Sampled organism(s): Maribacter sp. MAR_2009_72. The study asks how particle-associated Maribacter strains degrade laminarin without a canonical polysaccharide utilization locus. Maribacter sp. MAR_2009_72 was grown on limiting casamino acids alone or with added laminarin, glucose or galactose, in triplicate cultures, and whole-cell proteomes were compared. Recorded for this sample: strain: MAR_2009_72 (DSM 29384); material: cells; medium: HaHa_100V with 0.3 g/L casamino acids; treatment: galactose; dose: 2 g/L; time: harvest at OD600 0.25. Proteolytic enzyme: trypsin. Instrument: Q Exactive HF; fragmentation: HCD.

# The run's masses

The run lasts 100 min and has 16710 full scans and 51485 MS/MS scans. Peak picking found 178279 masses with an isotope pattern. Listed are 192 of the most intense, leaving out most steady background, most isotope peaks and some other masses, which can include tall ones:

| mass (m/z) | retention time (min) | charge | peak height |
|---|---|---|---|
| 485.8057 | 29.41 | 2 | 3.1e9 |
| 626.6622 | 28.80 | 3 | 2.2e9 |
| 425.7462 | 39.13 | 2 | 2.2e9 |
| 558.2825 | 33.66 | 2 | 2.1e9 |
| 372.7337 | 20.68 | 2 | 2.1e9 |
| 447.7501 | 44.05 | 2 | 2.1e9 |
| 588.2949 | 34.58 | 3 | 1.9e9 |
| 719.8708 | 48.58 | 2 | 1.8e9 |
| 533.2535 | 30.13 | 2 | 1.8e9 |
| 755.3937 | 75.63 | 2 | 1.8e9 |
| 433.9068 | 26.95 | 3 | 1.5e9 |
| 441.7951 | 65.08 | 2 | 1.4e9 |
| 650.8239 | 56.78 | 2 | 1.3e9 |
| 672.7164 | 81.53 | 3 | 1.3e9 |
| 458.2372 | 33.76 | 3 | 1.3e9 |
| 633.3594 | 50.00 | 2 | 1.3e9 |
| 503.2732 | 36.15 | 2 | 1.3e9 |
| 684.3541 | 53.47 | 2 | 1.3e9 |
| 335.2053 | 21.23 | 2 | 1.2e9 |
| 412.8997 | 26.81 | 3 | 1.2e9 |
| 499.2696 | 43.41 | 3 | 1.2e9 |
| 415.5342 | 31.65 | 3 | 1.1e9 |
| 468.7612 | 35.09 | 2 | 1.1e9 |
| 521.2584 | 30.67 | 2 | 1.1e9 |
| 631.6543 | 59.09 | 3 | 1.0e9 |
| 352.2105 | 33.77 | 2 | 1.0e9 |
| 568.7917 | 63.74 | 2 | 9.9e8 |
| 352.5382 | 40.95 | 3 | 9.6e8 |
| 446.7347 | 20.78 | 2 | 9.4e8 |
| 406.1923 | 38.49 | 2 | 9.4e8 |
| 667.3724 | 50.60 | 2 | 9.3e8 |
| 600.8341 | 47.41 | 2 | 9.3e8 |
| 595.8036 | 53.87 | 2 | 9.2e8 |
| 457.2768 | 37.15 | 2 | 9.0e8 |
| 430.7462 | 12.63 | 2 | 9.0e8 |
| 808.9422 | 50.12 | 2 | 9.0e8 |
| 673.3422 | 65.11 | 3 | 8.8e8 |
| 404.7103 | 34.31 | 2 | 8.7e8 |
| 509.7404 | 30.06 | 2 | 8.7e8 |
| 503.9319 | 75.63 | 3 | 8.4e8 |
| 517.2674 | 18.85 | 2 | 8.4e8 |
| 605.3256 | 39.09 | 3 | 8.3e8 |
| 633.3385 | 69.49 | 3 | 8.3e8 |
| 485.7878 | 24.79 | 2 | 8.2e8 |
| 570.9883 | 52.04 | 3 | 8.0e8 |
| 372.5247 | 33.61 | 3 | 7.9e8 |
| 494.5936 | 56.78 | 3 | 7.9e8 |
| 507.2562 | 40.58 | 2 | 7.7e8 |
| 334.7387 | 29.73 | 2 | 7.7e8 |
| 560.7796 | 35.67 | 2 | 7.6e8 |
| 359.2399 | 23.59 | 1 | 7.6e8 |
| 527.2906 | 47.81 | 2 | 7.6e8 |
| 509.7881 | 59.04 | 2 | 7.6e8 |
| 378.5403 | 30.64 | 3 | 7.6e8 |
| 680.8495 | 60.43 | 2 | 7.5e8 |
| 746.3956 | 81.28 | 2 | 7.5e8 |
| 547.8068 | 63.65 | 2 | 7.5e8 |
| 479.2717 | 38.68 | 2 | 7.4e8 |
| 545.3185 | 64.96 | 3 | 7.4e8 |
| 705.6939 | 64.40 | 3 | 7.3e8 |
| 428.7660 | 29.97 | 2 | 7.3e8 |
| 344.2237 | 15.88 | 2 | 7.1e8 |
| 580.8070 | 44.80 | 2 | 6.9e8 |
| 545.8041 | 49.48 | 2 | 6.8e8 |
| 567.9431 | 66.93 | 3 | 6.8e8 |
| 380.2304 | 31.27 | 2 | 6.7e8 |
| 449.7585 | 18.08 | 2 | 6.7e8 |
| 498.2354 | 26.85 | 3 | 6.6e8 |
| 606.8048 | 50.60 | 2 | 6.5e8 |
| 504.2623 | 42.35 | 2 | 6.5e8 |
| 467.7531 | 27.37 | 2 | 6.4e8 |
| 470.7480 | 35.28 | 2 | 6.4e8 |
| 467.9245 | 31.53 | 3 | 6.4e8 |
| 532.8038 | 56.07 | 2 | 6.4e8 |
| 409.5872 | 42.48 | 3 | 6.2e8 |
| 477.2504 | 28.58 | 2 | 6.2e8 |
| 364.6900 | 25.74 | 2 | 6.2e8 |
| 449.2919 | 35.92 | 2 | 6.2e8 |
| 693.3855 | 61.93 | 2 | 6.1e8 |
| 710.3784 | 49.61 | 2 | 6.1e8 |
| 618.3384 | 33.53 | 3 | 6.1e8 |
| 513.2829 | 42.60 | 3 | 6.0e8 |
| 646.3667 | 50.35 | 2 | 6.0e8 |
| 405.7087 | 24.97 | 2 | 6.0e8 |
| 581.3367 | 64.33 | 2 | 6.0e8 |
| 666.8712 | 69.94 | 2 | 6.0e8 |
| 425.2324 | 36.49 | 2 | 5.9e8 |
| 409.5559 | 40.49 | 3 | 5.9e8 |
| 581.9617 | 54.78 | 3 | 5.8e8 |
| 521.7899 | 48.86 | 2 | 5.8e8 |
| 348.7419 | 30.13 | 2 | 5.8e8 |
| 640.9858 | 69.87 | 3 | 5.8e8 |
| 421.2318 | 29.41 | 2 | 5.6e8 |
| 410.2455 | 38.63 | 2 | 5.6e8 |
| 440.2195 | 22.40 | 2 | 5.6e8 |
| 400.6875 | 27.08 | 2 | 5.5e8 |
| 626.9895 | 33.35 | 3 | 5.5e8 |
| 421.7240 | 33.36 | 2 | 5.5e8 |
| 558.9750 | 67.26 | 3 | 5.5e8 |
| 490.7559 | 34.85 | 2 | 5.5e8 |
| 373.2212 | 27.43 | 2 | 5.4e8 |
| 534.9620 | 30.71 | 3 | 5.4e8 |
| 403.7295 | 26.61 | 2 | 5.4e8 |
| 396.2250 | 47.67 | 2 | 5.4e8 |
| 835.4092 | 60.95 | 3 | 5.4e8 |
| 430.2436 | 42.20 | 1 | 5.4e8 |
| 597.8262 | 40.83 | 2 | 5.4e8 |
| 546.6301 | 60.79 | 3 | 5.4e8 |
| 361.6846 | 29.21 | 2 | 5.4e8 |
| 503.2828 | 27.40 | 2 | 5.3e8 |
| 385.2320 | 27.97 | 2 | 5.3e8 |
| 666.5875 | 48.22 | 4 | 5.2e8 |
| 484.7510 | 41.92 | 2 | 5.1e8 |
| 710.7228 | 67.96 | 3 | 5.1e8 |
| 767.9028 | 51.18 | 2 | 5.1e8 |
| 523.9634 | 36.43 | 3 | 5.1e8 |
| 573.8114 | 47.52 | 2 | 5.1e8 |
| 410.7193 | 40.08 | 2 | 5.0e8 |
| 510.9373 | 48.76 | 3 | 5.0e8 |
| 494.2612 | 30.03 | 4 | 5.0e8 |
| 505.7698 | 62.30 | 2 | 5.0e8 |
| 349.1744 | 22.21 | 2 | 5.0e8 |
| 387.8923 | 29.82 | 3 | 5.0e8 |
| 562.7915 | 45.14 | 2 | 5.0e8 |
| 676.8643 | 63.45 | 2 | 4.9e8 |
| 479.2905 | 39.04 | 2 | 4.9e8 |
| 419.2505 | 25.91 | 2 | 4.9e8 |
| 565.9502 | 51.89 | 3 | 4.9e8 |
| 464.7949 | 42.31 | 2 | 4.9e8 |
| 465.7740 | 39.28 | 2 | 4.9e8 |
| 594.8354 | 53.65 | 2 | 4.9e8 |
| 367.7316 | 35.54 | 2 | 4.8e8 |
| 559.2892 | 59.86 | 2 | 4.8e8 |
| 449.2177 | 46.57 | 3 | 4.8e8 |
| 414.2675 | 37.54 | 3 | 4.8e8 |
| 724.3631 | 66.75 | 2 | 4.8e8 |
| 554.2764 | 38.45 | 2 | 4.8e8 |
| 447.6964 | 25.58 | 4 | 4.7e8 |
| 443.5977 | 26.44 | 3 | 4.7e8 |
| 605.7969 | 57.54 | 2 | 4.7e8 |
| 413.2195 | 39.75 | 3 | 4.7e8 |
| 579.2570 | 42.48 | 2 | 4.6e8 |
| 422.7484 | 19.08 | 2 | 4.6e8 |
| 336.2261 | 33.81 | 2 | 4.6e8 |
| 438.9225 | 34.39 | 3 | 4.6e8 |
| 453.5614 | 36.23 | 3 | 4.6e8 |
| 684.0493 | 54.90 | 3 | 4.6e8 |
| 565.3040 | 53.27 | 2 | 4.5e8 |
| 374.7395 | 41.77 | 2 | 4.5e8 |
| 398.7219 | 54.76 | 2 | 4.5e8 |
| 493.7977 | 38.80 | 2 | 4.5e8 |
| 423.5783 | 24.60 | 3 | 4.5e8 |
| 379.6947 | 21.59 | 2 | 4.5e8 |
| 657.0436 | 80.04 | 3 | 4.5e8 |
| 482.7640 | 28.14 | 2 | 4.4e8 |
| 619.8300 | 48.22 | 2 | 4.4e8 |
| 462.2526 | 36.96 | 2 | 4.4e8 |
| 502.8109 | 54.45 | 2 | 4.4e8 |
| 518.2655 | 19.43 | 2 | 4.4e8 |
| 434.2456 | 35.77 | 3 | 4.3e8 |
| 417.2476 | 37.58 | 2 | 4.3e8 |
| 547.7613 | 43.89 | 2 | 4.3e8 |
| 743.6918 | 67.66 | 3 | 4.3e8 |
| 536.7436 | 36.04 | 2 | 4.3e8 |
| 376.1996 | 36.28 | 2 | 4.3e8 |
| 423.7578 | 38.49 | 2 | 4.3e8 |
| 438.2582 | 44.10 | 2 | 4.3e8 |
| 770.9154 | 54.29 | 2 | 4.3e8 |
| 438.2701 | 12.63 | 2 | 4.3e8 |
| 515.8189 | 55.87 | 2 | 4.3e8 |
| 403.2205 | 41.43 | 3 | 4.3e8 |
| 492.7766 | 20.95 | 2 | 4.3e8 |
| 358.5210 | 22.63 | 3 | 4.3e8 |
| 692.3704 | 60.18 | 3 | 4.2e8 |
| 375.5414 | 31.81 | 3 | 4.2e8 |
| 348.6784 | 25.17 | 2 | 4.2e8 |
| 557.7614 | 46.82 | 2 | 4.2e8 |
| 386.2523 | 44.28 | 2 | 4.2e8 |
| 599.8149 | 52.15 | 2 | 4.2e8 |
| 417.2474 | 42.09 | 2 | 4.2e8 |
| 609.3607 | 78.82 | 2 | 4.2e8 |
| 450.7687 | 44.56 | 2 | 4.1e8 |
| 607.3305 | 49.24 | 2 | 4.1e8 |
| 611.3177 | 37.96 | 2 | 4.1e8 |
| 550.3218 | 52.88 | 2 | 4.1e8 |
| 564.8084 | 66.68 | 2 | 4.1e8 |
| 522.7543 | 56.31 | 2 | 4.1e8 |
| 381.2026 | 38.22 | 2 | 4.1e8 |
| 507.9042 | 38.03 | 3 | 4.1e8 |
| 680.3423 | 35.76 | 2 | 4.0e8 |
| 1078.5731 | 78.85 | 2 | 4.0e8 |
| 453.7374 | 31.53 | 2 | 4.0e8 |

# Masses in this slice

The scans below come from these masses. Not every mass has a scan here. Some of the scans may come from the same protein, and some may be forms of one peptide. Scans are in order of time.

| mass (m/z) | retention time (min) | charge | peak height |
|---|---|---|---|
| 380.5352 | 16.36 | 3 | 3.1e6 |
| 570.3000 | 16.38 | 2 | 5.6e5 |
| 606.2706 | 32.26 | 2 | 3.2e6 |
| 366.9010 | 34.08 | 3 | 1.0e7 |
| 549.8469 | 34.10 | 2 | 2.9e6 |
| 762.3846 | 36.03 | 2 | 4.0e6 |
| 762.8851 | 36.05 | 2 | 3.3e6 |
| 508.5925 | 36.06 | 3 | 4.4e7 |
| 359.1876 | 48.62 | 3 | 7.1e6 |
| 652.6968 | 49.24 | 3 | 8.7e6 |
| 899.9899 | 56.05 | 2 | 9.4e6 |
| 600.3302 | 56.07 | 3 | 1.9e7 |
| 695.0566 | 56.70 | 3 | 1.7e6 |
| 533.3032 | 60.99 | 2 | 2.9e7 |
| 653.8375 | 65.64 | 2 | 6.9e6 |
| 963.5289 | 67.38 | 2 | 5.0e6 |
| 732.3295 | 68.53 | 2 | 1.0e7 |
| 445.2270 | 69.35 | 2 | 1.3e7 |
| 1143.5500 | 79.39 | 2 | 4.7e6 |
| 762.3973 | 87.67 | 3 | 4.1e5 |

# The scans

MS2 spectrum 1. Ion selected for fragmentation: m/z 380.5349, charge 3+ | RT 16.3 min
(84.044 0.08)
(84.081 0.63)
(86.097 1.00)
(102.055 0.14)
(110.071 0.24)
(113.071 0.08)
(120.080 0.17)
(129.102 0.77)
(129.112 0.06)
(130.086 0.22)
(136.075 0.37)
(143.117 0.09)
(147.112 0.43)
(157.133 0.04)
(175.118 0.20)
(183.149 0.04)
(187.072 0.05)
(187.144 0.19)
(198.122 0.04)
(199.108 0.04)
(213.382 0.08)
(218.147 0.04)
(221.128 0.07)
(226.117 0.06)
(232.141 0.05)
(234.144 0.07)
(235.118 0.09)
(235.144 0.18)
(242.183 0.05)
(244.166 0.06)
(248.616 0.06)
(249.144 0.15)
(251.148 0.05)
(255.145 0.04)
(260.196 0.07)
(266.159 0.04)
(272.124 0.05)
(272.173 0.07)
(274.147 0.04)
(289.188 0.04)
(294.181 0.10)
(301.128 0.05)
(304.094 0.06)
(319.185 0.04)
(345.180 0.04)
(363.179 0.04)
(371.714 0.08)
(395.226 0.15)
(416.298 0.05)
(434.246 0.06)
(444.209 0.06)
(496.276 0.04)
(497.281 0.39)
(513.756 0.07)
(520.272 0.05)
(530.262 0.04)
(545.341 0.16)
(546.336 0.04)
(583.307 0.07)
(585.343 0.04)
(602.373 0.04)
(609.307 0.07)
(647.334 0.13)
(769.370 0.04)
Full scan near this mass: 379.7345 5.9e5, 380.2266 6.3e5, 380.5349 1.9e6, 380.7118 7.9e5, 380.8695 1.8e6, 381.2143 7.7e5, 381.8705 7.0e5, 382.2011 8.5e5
Fragment ions:
86.097 imm. L/I
129.102 y1-H2O
84.081 imm. K-NH3
147.112 y1
130.086 y1-NH3
120.080 imm. F
395.226 y3
102.055 imm. E
294.181 y2
84.044 imm. E-H2O
583.307 y5
513.756 y9++
444.209 KEGE internal
242.183 b2
769.370 y7
496.276 y4
Match: LKEGESTTFK
Conf.: almost certain, 99%

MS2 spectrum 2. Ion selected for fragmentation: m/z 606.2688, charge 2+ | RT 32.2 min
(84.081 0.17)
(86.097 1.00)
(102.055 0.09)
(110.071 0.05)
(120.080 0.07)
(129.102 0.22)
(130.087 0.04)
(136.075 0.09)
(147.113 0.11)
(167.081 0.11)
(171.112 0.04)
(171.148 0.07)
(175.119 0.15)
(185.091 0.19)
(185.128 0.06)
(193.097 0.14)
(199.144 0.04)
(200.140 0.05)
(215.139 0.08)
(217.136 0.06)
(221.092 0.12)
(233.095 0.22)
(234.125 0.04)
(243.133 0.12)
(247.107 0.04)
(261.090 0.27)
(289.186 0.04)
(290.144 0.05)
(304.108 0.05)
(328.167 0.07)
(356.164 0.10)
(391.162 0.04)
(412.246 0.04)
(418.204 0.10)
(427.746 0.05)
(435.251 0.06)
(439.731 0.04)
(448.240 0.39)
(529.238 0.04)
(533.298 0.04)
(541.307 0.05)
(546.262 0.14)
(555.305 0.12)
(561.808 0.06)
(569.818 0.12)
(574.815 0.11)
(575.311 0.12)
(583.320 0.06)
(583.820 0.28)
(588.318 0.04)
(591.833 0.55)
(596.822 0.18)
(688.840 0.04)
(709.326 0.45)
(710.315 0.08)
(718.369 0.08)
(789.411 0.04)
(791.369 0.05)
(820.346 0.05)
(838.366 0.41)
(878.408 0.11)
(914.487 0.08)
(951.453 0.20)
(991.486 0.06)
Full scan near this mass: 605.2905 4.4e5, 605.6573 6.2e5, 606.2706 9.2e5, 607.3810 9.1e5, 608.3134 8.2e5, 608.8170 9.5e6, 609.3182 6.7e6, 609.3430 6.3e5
Fragment ions:
86.097 imm. L/I
709.326 y5
838.366 y6
261.090 b2
233.095 a2
951.453 y7
175.119 y1
546.262 y4
243.133 IE internal
418.204 y3
356.164 b3-H2O
102.055 a1
136.075 imm. Y
215.139 IE-CO internal
290.144 y2
529.238 y4-NH3
Match: EMIEYQQDR
Conf.: highly likely, 90%
From: Chaperone for outer membrane proteins, Skp family (SAMN05192545_2730, A0ABY0URY4, Maribacter dokdonensis)

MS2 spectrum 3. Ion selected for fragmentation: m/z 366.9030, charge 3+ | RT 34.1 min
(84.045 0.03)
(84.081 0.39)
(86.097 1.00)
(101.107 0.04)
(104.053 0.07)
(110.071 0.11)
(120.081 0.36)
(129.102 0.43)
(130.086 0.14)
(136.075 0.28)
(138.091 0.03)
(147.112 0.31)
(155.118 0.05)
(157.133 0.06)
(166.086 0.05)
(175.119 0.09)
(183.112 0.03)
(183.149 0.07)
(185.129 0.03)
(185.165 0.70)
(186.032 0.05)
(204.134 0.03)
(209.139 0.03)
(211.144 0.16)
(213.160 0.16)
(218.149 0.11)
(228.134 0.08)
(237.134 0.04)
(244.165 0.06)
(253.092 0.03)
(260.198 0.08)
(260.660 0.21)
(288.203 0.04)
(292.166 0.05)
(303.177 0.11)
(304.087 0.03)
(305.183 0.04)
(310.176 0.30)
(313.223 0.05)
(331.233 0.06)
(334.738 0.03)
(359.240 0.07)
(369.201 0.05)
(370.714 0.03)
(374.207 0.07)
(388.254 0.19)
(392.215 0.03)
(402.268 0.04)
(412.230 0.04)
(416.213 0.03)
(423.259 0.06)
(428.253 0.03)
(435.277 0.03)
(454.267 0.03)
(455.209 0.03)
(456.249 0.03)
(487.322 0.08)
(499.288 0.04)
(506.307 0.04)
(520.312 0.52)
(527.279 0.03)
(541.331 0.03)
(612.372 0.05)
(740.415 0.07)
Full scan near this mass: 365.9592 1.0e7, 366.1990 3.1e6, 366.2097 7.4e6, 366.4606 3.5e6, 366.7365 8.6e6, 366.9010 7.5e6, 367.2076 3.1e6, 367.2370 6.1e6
Fragment ions:
86.097 imm. L/I
129.102 y1-H2O
84.081 imm. K-NH3
147.112 y1
388.254 y4
130.086 y1-NH3
260.198 y2
487.322 y5
228.134 AVG internal
244.165 y5++
331.233 y3
313.223 b3
612.372 b6
101.107 imm. K
541.331 b5
428.253 b4
Match: IKADLAVGAIK
Conf.: highly likely, 90%
From: DUF3108 domain-containing protein (V1I91_05325, A0ABU7IR85, Maribacter cobaltidurans)

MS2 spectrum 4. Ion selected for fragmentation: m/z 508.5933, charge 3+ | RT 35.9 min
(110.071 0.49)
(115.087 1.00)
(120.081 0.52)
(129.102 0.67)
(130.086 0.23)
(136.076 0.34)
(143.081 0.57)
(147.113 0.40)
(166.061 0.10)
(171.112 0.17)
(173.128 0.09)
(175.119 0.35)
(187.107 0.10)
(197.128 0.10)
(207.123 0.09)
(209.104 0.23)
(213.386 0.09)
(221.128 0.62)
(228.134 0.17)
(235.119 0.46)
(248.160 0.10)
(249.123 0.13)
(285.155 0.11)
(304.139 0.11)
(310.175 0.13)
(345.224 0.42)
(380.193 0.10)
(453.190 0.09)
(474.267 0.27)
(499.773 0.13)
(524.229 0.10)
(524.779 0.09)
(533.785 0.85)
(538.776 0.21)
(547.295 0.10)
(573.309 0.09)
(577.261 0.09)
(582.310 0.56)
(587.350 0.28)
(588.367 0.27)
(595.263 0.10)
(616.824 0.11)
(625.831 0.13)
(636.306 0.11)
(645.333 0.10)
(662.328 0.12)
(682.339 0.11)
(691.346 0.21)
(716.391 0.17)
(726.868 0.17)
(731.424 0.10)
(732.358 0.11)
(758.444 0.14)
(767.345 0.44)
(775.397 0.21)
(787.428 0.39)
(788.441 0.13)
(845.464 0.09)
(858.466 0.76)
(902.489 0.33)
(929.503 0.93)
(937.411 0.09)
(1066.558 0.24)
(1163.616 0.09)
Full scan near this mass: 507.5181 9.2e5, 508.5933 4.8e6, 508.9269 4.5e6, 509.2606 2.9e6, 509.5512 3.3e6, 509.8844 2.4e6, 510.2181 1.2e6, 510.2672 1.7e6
Fragment ions:
115.087 a2
929.503 y9
533.785 y10++
858.466 y8
143.081 b2
582.310 y11++
110.071 imm. H
235.119 PH internal
345.224 y3
787.428 y7
175.119 y1
587.350 y5
474.267 y4
1066.558 y10
209.104 HA internal
691.346 y13++
726.868 y14++
171.112 GI internal
716.391 y6
625.831 y12++
682.339 y13-H2O++
616.824 y12-H2O++
595.263 b6
1163.616 y11
524.779 y10-H2O++
573.309 y11-H2O++
937.411 b10
453.190 MSPH internal
207.123 PH-CO internal
Match: AAMSPHAAAELEGIR
Conf.: almost certain, 99%

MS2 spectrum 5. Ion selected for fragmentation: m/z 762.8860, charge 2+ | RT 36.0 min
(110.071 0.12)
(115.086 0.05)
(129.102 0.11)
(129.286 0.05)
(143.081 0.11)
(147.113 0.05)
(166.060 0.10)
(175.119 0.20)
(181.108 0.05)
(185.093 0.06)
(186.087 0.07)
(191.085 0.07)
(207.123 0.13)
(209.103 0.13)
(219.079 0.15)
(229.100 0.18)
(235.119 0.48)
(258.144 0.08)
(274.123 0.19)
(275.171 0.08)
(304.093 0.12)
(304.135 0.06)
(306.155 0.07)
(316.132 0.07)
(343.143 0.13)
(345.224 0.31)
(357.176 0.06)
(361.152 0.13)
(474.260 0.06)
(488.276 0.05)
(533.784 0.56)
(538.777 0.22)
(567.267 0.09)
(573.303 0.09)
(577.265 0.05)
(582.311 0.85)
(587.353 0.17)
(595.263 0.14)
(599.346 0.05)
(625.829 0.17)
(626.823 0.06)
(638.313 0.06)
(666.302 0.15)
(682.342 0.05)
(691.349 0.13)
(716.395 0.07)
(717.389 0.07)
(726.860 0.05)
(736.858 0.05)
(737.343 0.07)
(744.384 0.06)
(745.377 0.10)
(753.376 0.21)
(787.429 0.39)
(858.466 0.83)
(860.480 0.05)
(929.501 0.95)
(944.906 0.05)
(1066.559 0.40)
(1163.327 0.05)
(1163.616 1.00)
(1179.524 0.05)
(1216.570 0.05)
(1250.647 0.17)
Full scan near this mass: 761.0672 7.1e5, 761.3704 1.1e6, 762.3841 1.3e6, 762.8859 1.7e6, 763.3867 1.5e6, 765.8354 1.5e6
Fragment ions:
1163.616 y11
929.501 y9
582.311 y11++
858.466 y8
533.784 y10++
235.119 PH internal
1066.559 y10
787.429 y7
345.224 y3
753.376 precursor-H2O++
175.119 y1
274.123 b3
625.829 y12++
1250.647 y12
587.353 y5
219.079 MS internal
666.302 b7
595.263 b6
343.143 b4-H2O
209.103 HA internal
361.152 b4
207.123 PH-CO internal
691.349 y13++
110.071 imm. H
143.081 b2
573.303 y11-H2O++
567.267 a6
737.343 b8
316.132 MSP internal
191.085 MS-CO internal
306.155 PHA internal
716.395 y6
474.260 y4
185.093 SP internal
726.860 y14++
115.086 a2
181.108 HA-CO internal
682.342 y13-H2O++
Match: AAMSPHAAAELEGIR with an M+1 precursor
Conf.: almost certain, 99%

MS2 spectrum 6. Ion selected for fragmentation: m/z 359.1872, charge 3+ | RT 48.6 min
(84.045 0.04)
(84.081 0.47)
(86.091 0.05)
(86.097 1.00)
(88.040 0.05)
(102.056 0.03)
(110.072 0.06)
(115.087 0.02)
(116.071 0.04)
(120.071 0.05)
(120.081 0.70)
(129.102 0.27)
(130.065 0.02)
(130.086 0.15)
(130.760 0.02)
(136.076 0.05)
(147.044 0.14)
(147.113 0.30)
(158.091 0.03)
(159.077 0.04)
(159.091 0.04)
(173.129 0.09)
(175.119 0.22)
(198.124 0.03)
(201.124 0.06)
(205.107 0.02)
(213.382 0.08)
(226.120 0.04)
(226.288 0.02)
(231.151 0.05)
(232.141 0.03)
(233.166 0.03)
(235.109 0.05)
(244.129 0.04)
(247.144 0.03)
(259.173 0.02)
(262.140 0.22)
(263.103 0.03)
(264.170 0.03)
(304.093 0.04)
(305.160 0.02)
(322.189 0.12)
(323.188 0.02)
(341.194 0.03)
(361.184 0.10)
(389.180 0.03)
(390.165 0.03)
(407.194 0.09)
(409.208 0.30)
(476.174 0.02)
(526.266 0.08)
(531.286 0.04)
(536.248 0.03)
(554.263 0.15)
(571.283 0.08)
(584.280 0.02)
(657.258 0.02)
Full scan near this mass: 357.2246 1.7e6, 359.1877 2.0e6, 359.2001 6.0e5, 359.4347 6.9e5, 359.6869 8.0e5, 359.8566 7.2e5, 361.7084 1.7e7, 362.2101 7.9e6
Fragment ions:
86.097 imm. L/I
120.081 imm. F
84.081 imm. K-NH3
409.208 y3
147.113 y1
129.102 y1-H2O
262.140 y2
130.086 y1-NH3
554.263 b4
407.194 b3
526.266 a4
88.040 imm. D
136.076 imm. Y
235.109 DF-CO internal
244.129 y2-H2O
536.248 b4-H2O
263.103 DF internal
389.180 b3-H2O
390.165 b3-NH3
264.170 a2
205.107 y3++
Match: KYDFIFDK
Conf.: highly likely, 85%
From: Chaperone for outer membrane proteins, Skp family (SAMN05192545_2730, A0ABY0URY4, Maribacter dokdonensis)

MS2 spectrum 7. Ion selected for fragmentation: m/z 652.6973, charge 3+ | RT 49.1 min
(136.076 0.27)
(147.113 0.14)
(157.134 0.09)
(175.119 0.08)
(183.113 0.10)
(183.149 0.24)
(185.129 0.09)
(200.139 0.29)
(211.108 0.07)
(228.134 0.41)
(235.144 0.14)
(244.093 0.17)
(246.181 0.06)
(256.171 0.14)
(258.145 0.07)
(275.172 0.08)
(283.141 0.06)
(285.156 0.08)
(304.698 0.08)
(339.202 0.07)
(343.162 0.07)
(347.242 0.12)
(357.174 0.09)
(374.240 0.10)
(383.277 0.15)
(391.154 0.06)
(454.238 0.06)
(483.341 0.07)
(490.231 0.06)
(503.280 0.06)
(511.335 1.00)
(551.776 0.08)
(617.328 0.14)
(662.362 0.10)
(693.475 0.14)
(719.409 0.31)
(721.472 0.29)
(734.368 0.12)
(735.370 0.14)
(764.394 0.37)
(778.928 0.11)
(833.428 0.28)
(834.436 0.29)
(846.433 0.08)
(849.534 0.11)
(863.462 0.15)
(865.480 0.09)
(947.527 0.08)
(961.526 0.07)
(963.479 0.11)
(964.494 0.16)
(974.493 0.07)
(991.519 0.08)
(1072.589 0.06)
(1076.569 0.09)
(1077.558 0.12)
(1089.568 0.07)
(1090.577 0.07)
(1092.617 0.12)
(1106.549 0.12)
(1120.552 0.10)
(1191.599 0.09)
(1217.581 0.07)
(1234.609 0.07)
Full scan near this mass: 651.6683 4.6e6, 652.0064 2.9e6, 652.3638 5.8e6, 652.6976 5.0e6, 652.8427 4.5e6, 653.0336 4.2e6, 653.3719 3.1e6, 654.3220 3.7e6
Fragment ions:
511.335 b4
228.134 QV internal
764.394 y6
834.436 y14-H2O++
721.472 b6
200.139 QV-CO internal
244.093 QD internal
863.462 y7
383.277 b3
147.113 y1
256.171 b4++
617.328 y5
693.475 a6
1092.617 b9
1106.549 y9
849.534 b7
374.240 y3
357.174 IQD internal
275.172 y2
304.698 b5++
846.433 y7-NH3
947.527 b8-NH3
991.519 y8
1234.609 y10
483.341 a4
1217.581 y10-NH3
258.145 y2-NH3
343.162 DQV internal
339.202 IQP internal
974.493 y8-NH3
503.280 y4
490.231 DQVF internal
Match: RLIQPIQDQVFNEVQK with an M+1 precursor
Conf.: almost certain, 99%
From: Chaperone for outer membrane proteins, Skp family (SAMN05192545_2730, A0ABY0URY4, Maribacter dokdonensis)

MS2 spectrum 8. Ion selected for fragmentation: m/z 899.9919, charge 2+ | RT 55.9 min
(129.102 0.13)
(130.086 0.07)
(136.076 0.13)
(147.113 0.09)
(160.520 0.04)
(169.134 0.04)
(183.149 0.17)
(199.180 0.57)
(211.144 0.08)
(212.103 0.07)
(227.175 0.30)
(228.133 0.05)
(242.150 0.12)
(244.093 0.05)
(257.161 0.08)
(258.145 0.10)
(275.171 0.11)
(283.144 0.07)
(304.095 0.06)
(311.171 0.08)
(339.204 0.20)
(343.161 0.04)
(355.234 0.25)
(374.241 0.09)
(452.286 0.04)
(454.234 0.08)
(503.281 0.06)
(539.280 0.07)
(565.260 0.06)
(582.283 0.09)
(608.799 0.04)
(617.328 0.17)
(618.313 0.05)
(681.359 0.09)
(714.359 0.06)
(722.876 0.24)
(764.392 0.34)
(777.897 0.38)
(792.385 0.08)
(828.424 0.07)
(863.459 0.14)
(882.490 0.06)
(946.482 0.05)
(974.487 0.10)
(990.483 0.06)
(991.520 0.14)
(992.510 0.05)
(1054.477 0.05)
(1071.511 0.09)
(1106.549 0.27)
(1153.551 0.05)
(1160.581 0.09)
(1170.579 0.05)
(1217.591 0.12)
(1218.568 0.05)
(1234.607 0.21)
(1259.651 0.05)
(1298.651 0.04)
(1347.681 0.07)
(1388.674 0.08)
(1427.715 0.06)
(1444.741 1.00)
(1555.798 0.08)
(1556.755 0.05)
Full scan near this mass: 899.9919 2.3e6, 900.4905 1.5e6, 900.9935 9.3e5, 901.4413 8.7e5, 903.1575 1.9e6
Fragment ions:
1444.741 y12
199.180 a2
777.897 y13-H2O++
764.392 y6
227.175 b2
1106.549 y9
355.234 b3
722.876 y12++
1234.607 y10
339.204 IQP internal
617.328 y5
183.149 PI-CO internal
991.520 y8
863.459 y7
129.102 y1-H2O
1217.591 y10-NH3
242.150 IQ internal
275.171 y2
258.145 y2-NH3
974.487 y8-NH3
374.241 y3
681.359 PIQDQV internal
147.113 y1
211.144 PI internal
257.161 y2-H2O
1347.681 y11
130.086 y1-NH3
1427.715 y12-NH3
503.281 y4
714.359 y12-NH3++
228.133 QV internal
244.093 QD internal
608.799 y10-H2O++
452.286 b4
343.161 DQV internal
Match: LIQPIQDQVFNEVQK
Conf.: almost certain, 99%
From: Chaperone for outer membrane proteins, Skp family (SAMN05192545_2730, A0ABY0URY4, Maribacter dokdonensis)

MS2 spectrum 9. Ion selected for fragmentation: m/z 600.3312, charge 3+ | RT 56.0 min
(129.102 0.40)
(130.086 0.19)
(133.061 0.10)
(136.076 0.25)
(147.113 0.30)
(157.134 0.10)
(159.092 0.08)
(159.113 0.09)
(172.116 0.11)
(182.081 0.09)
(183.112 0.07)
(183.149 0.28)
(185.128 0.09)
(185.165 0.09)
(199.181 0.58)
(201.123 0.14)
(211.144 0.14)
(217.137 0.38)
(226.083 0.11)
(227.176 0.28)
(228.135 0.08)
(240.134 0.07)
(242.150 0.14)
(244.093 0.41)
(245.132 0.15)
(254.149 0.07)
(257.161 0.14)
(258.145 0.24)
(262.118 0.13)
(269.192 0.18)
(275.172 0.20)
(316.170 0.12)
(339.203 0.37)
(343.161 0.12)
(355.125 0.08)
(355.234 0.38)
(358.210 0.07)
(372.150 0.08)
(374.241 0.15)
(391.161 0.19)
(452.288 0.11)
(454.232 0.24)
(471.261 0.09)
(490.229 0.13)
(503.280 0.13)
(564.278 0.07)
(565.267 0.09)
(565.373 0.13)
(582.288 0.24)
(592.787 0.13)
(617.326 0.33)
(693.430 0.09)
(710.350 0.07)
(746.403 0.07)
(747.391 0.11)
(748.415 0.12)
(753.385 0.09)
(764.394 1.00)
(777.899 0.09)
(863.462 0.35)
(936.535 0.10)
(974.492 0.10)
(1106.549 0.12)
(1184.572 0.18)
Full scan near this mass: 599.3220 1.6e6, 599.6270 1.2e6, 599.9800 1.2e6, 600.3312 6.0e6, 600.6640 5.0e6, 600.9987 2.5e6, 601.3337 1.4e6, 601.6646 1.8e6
Same neutral mass as scan 8, in a different charge state and at about the same time. Recurring here: scan 8's y1, y2, y3, y4, y5, y6, y7 and y9.
Fragment ions:
764.394 y6
199.181 a2
244.093 QD internal
129.102 y1-H2O
355.234 b3
339.203 IQP internal
863.462 y7
617.326 y5
147.113 y1
183.149 PI-CO internal
227.176 b2
454.232 PIQD internal
582.288 PIQDQ internal
258.145 y2-NH3
275.172 y2
391.161 FNE internal
130.086 y1-NH3
374.241 y3
257.161 y2-H2O
242.150 IQ internal
211.144 PI internal
565.373 b5
490.229 DQVF internal
262.118 FN internal
503.280 y4
343.161 DQV internal
1106.549 y9
452.288 b4
974.492 y8-NH3
777.899 y13-H2O++
693.430 b6
372.150 QDQ internal
228.135 QV internal
Match: LIQPIQDQVFNEVQK
Conf.: almost certain, 99%
From: Chaperone for outer membrane proteins, Skp family (SAMN05192545_2730, A0ABY0URY4, Maribacter dokdonensis)

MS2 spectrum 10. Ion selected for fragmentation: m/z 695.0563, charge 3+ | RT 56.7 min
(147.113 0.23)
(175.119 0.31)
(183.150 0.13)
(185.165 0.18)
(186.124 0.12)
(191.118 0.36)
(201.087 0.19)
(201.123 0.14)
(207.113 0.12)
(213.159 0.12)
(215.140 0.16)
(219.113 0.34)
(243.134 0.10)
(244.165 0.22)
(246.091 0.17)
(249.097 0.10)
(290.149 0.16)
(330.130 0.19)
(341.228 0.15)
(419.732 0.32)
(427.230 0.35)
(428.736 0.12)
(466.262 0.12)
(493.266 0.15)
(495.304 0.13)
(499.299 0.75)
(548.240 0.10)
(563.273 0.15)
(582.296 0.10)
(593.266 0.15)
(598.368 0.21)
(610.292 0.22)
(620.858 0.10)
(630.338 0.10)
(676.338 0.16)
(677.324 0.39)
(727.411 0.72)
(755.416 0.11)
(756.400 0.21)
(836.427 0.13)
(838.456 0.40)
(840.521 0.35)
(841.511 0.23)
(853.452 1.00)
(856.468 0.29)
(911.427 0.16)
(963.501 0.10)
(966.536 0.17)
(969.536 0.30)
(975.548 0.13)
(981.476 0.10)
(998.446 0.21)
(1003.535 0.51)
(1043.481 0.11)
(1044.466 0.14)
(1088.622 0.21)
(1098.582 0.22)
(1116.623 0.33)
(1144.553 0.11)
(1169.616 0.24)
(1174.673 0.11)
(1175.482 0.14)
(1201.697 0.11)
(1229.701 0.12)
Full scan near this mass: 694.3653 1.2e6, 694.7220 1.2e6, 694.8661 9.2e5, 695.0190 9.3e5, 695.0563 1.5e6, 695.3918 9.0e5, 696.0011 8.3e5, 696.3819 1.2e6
Fragment ions:
853.452 y8
1003.535 b9
838.456 b8-H2O
427.230 y8++
1116.623 b10
419.732 b8-H2O++
856.468 b8
147.113 y1
244.165 y2
610.292 PGNNNL internal
756.400 y7
1088.622 a10
966.536 y9
493.266 b9-H2O++
341.228 b3
836.427 y8-NH3
495.304 b5
1229.701 b11
428.736 b8++
755.416 b7
Match: RALPGPYTFILPGNNNLPK with an M+1 precursor
Conf.: almost certain, 99%
From: tRNA threonylcarbamoyl adenosine modification protein, Sua5/YciO/YrdC/YwlC family (SAMN05192540_2765, A0A1H4R5K4, Maribacter dokdonensis)

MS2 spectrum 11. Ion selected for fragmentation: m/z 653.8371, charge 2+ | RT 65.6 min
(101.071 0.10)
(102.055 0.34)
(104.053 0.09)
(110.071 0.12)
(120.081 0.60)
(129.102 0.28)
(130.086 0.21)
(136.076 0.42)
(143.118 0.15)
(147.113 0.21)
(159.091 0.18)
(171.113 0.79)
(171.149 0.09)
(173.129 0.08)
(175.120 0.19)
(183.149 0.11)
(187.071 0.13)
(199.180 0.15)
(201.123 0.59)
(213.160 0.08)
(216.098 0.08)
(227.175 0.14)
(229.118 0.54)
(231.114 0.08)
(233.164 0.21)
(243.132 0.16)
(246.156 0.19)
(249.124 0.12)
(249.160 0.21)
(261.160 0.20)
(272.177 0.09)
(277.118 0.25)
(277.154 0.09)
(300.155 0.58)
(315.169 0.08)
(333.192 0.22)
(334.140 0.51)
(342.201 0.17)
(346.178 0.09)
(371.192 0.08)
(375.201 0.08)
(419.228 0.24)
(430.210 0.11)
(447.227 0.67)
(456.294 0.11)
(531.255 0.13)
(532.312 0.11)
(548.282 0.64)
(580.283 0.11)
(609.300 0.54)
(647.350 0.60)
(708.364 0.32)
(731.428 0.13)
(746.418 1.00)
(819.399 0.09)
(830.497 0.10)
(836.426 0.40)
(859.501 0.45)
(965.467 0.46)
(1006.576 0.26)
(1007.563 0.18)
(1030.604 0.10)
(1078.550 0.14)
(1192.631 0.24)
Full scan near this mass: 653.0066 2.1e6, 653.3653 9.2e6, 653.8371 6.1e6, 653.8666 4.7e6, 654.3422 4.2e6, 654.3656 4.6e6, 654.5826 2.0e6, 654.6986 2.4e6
Fragment ions:
120.081 imm. F
201.123 a2
609.300 y5
229.118 b2
965.467 y8
836.426 y7
102.055 imm. E
708.364 y6
246.156 y2
175.120 y1
342.201 b3
1078.550 y9
101.071 imm. Q
346.178 y6-NH3++
819.399 y7-NH3
375.201 y3
371.192 LEQ internal
315.169 QVS internal
Match: DLLEQVSFEAR
Conf.: almost certain, 99%
Apparently also in the isolation window: IGEFIVVTNWK (2+, m/z 653.37): y1 147.113, b2 171.113, b3 300.155, y2 333.192, y4 548.282, y5 647.350, y6 746.418, y7 859.501, y8 1006.576, y10 1192.631

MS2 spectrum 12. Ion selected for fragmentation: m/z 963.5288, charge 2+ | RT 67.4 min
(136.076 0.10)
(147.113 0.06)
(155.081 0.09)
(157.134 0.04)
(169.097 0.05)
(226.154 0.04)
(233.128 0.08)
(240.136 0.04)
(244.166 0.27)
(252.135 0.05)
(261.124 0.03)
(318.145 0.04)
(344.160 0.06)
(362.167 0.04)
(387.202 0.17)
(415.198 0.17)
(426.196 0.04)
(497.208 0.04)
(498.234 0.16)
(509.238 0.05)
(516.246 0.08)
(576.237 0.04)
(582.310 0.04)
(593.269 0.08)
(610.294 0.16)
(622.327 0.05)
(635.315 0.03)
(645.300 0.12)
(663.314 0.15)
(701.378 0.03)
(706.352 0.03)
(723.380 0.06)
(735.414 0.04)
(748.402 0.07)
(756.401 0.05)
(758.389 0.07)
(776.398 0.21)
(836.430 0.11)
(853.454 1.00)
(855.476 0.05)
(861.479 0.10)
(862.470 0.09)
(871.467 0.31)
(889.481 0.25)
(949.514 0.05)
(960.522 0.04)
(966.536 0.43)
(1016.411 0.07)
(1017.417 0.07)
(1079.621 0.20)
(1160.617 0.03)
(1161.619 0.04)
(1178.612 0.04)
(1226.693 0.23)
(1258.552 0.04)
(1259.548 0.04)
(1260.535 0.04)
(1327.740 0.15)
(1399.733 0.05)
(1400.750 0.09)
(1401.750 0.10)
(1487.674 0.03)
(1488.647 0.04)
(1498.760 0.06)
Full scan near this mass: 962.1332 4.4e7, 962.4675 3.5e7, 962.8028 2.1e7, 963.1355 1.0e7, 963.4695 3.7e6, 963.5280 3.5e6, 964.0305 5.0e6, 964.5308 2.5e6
Fragment ions:
853.454 y8
966.536 y9
871.467 y16++
244.166 y2
1226.693 y11
1079.621 y10
415.198 PGPY internal
610.294 PGNNNL internal
1327.740 y12
663.314 PGPYTF internal
836.430 y8-NH3
136.076 imm. Y
155.081 PG internal
862.470 y16-H2O++
233.128 PY-CO internal
516.246 PGPYT internal
147.113 y1
949.514 y9-NH3
622.327 PYTFI internal
509.238 PYTF internal
252.135 PGP internal
756.401 y7
497.208 PGNNN internal
960.522 b9
157.134 a2
226.154 y2-H2O
318.145 GPY internal
261.124 PY internal
Match: ALPGPYTFILPGNNNLPK
Conf.: almost certain, 99%
From: tRNA threonylcarbamoyl adenosine modification protein, Sua5/YciO/YrdC/YwlC family (SAMN05192540_2765, A0A1H4R5K4, Maribacter dokdonensis)

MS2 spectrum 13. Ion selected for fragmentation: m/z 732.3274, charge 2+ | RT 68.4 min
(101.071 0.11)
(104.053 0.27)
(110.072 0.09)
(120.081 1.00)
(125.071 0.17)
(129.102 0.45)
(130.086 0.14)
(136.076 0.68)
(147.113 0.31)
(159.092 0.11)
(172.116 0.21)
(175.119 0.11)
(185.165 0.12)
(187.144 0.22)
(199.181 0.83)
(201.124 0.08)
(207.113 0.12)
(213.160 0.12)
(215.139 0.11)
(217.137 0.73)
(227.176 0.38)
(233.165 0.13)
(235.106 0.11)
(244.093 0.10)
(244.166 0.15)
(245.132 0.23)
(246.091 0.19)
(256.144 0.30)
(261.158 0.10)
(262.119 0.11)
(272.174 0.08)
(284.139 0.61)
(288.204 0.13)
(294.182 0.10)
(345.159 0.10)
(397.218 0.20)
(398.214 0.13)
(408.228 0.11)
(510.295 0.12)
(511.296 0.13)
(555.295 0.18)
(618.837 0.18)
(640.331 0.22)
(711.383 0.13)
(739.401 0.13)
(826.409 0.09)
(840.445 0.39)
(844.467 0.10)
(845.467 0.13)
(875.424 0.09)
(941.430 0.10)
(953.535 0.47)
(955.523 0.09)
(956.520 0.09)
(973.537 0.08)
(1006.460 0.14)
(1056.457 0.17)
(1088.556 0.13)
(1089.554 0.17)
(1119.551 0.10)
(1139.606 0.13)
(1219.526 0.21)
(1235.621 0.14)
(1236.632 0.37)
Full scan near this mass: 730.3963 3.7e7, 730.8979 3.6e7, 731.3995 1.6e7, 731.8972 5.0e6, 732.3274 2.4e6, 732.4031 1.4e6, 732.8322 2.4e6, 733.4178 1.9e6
Fragment ions:
120.081 imm. F
217.137 a2
136.076 imm. Y
129.102 y1-H2O
147.113 y1
104.053 imm. M
245.132 b2
1219.526 y10
555.295 y4
1056.457 y9
130.086 y1-NH3
711.383 y6
408.228 y3
294.182 y2
941.430 y8
826.409 y7
Match: MLYDDDGVFNFK
Conf.: almost certain, 99%
From: DUF3108 domain-containing protein (V1I91_05325, A0ABU7IR85, Maribacter cobaltidurans)

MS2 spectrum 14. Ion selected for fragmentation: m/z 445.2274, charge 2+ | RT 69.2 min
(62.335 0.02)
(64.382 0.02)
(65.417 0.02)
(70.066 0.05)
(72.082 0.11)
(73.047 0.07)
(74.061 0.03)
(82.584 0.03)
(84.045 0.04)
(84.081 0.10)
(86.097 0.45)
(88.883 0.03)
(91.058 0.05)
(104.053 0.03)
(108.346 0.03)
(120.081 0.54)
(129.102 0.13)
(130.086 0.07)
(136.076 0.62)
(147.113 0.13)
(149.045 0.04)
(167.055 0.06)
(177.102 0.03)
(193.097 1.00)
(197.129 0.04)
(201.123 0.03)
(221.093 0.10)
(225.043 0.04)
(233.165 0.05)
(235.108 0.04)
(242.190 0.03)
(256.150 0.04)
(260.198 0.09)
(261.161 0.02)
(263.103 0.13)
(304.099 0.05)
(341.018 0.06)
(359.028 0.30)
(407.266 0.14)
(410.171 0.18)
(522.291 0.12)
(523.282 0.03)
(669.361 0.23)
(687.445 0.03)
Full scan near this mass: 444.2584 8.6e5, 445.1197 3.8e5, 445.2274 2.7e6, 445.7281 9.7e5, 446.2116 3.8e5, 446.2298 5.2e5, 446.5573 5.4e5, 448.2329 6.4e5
Fragment ions:
193.097 a2
136.076 imm. Y
120.081 imm. F
86.097 imm. L/I
669.361 y5
410.171 FDF internal
407.266 y3
147.113 y1
129.102 y1-H2O
263.103 FD internal
522.291 y4
221.093 b2
84.081 imm. K-NH3
260.198 y2
130.086 y1-NH3
233.165 FL-CO internal
235.108 FD-CO internal
261.161 FL internal
Match: GYFDFLK
Conf.: almost certain, 99%

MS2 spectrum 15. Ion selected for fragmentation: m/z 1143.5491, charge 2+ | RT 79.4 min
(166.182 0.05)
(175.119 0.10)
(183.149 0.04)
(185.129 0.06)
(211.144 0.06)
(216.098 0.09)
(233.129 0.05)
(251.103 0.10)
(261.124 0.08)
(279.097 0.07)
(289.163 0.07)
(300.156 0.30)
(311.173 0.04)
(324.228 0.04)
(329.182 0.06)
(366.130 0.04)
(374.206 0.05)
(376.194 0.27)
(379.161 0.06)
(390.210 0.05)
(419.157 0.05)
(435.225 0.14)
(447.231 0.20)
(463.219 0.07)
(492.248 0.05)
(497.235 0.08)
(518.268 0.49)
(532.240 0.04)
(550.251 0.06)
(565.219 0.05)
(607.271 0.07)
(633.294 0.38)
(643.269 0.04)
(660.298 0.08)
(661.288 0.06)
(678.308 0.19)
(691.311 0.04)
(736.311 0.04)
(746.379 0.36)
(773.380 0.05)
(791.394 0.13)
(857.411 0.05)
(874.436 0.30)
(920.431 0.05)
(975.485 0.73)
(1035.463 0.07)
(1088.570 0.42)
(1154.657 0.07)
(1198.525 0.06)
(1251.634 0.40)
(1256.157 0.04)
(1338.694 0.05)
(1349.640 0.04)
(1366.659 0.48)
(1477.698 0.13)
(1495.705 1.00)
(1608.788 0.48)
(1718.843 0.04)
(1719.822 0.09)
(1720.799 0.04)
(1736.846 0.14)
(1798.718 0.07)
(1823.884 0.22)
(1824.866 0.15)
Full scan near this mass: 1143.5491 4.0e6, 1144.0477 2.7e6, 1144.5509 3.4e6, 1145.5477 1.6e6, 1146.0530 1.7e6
Fragment ions: nothing assigned
Match: unassigned

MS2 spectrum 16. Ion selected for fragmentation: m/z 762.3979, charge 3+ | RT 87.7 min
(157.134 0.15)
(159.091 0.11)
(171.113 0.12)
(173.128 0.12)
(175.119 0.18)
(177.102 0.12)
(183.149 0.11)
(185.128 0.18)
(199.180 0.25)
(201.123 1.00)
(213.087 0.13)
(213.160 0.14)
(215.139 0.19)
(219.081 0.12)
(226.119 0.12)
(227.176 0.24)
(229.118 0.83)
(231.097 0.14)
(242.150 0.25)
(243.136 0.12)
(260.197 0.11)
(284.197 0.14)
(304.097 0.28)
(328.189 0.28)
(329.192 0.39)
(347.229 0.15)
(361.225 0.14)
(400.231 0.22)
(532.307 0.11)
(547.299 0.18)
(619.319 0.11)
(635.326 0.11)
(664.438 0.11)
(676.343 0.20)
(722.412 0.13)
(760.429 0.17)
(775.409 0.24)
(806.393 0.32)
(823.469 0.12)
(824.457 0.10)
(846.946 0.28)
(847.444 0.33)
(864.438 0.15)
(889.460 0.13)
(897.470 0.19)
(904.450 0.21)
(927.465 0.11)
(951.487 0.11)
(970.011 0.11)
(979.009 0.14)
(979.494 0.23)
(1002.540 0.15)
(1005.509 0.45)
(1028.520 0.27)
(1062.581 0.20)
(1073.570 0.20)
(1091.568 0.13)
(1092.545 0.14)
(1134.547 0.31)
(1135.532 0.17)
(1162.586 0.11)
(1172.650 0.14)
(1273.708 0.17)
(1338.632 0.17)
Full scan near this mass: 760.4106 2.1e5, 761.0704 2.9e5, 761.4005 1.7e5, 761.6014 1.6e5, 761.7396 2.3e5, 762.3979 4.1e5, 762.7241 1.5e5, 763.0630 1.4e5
Fragment ions: nothing assigned
Match: no peptide assigned

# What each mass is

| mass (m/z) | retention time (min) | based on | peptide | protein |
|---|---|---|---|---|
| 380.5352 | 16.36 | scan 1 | LKEGESTTFK | - |
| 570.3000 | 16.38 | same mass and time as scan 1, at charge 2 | LKEGESTTFK | - |
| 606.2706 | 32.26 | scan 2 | EMIEYQQDR | Chaperone for outer membrane proteins, Skp family (A0ABY0URY4) |
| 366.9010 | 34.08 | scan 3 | IKADLAVGAIK | DUF3108 domain-containing protein (A0ABU7IR85) |
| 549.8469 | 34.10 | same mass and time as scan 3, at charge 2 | IKADLAVGAIK | DUF3108 domain-containing protein (A0ABU7IR85) |
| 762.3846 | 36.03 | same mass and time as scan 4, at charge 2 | AAMSPHAAAELEGIR | - |
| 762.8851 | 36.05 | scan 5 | AAMSPHAAAELEGIR with an M+1 precursor | - |
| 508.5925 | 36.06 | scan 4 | AAMSPHAAAELEGIR | - |
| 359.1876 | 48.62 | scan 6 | KYDFIFDK | Chaperone for outer membrane proteins, Skp family (A0ABY0URY4) |
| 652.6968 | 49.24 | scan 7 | RLIQPIQDQVFNEVQK with an M+1 precursor | Chaperone for outer membrane proteins, Skp family (A0ABY0URY4) |
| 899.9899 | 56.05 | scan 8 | LIQPIQDQVFNEVQK | Chaperone for outer membrane proteins, Skp family (A0ABY0URY4) |
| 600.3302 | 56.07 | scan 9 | LIQPIQDQVFNEVQK | Chaperone for outer membrane proteins, Skp family (A0ABY0URY4) |
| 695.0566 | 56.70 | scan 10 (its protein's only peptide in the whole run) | RALPGPYTFILPGNNNLPK with an M+1 precursor | tRNA threonylcarbamoyl adenosine modification protein, Sua5/YciO/YrdC/YwlC family (A0A1H4R5K4) (rests on one peptide) |
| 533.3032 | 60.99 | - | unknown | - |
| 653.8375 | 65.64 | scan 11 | DLLEQVSFEAR | - |
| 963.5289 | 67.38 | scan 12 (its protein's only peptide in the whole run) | ALPGPYTFILPGNNNLPK | tRNA threonylcarbamoyl adenosine modification protein, Sua5/YciO/YrdC/YwlC family (A0A1H4R5K4) (rests on one peptide) |
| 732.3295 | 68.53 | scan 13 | MLYDDDGVFNFK | DUF3108 domain-containing protein (A0ABU7IR85) |
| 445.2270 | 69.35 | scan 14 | GYFDFLK | - |
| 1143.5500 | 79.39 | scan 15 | unknown | - |
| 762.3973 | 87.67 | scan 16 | unknown | - |

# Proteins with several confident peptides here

- Scans 2, 6, 7, 8 and 9: 4 peptides of Chaperone for outer membrane proteins, Skp family (SAMN05192545_2730, A0ABY0URY4, Maribacter dokdonensis). These scans cover residues 100-108, 121-136 and 142-149 of its 284 residues.
- Scans 3 and 13: 2 peptides of DUF3108 domain-containing protein (V1I91_05325, A0ABU7IR85, Maribacter cobaltidurans). These scans cover residues 168-179 and 231-241 of its 259 residues.
- Scans 10 and 12: 2 peptides of tRNA threonylcarbamoyl adenosine modification protein, Sua5/YciO/YrdC/YwlC family (SAMN05192540_2765, A0A1H4R5K4, Maribacter dokdonensis). These scans cover residues 93-111 of its 206 residues.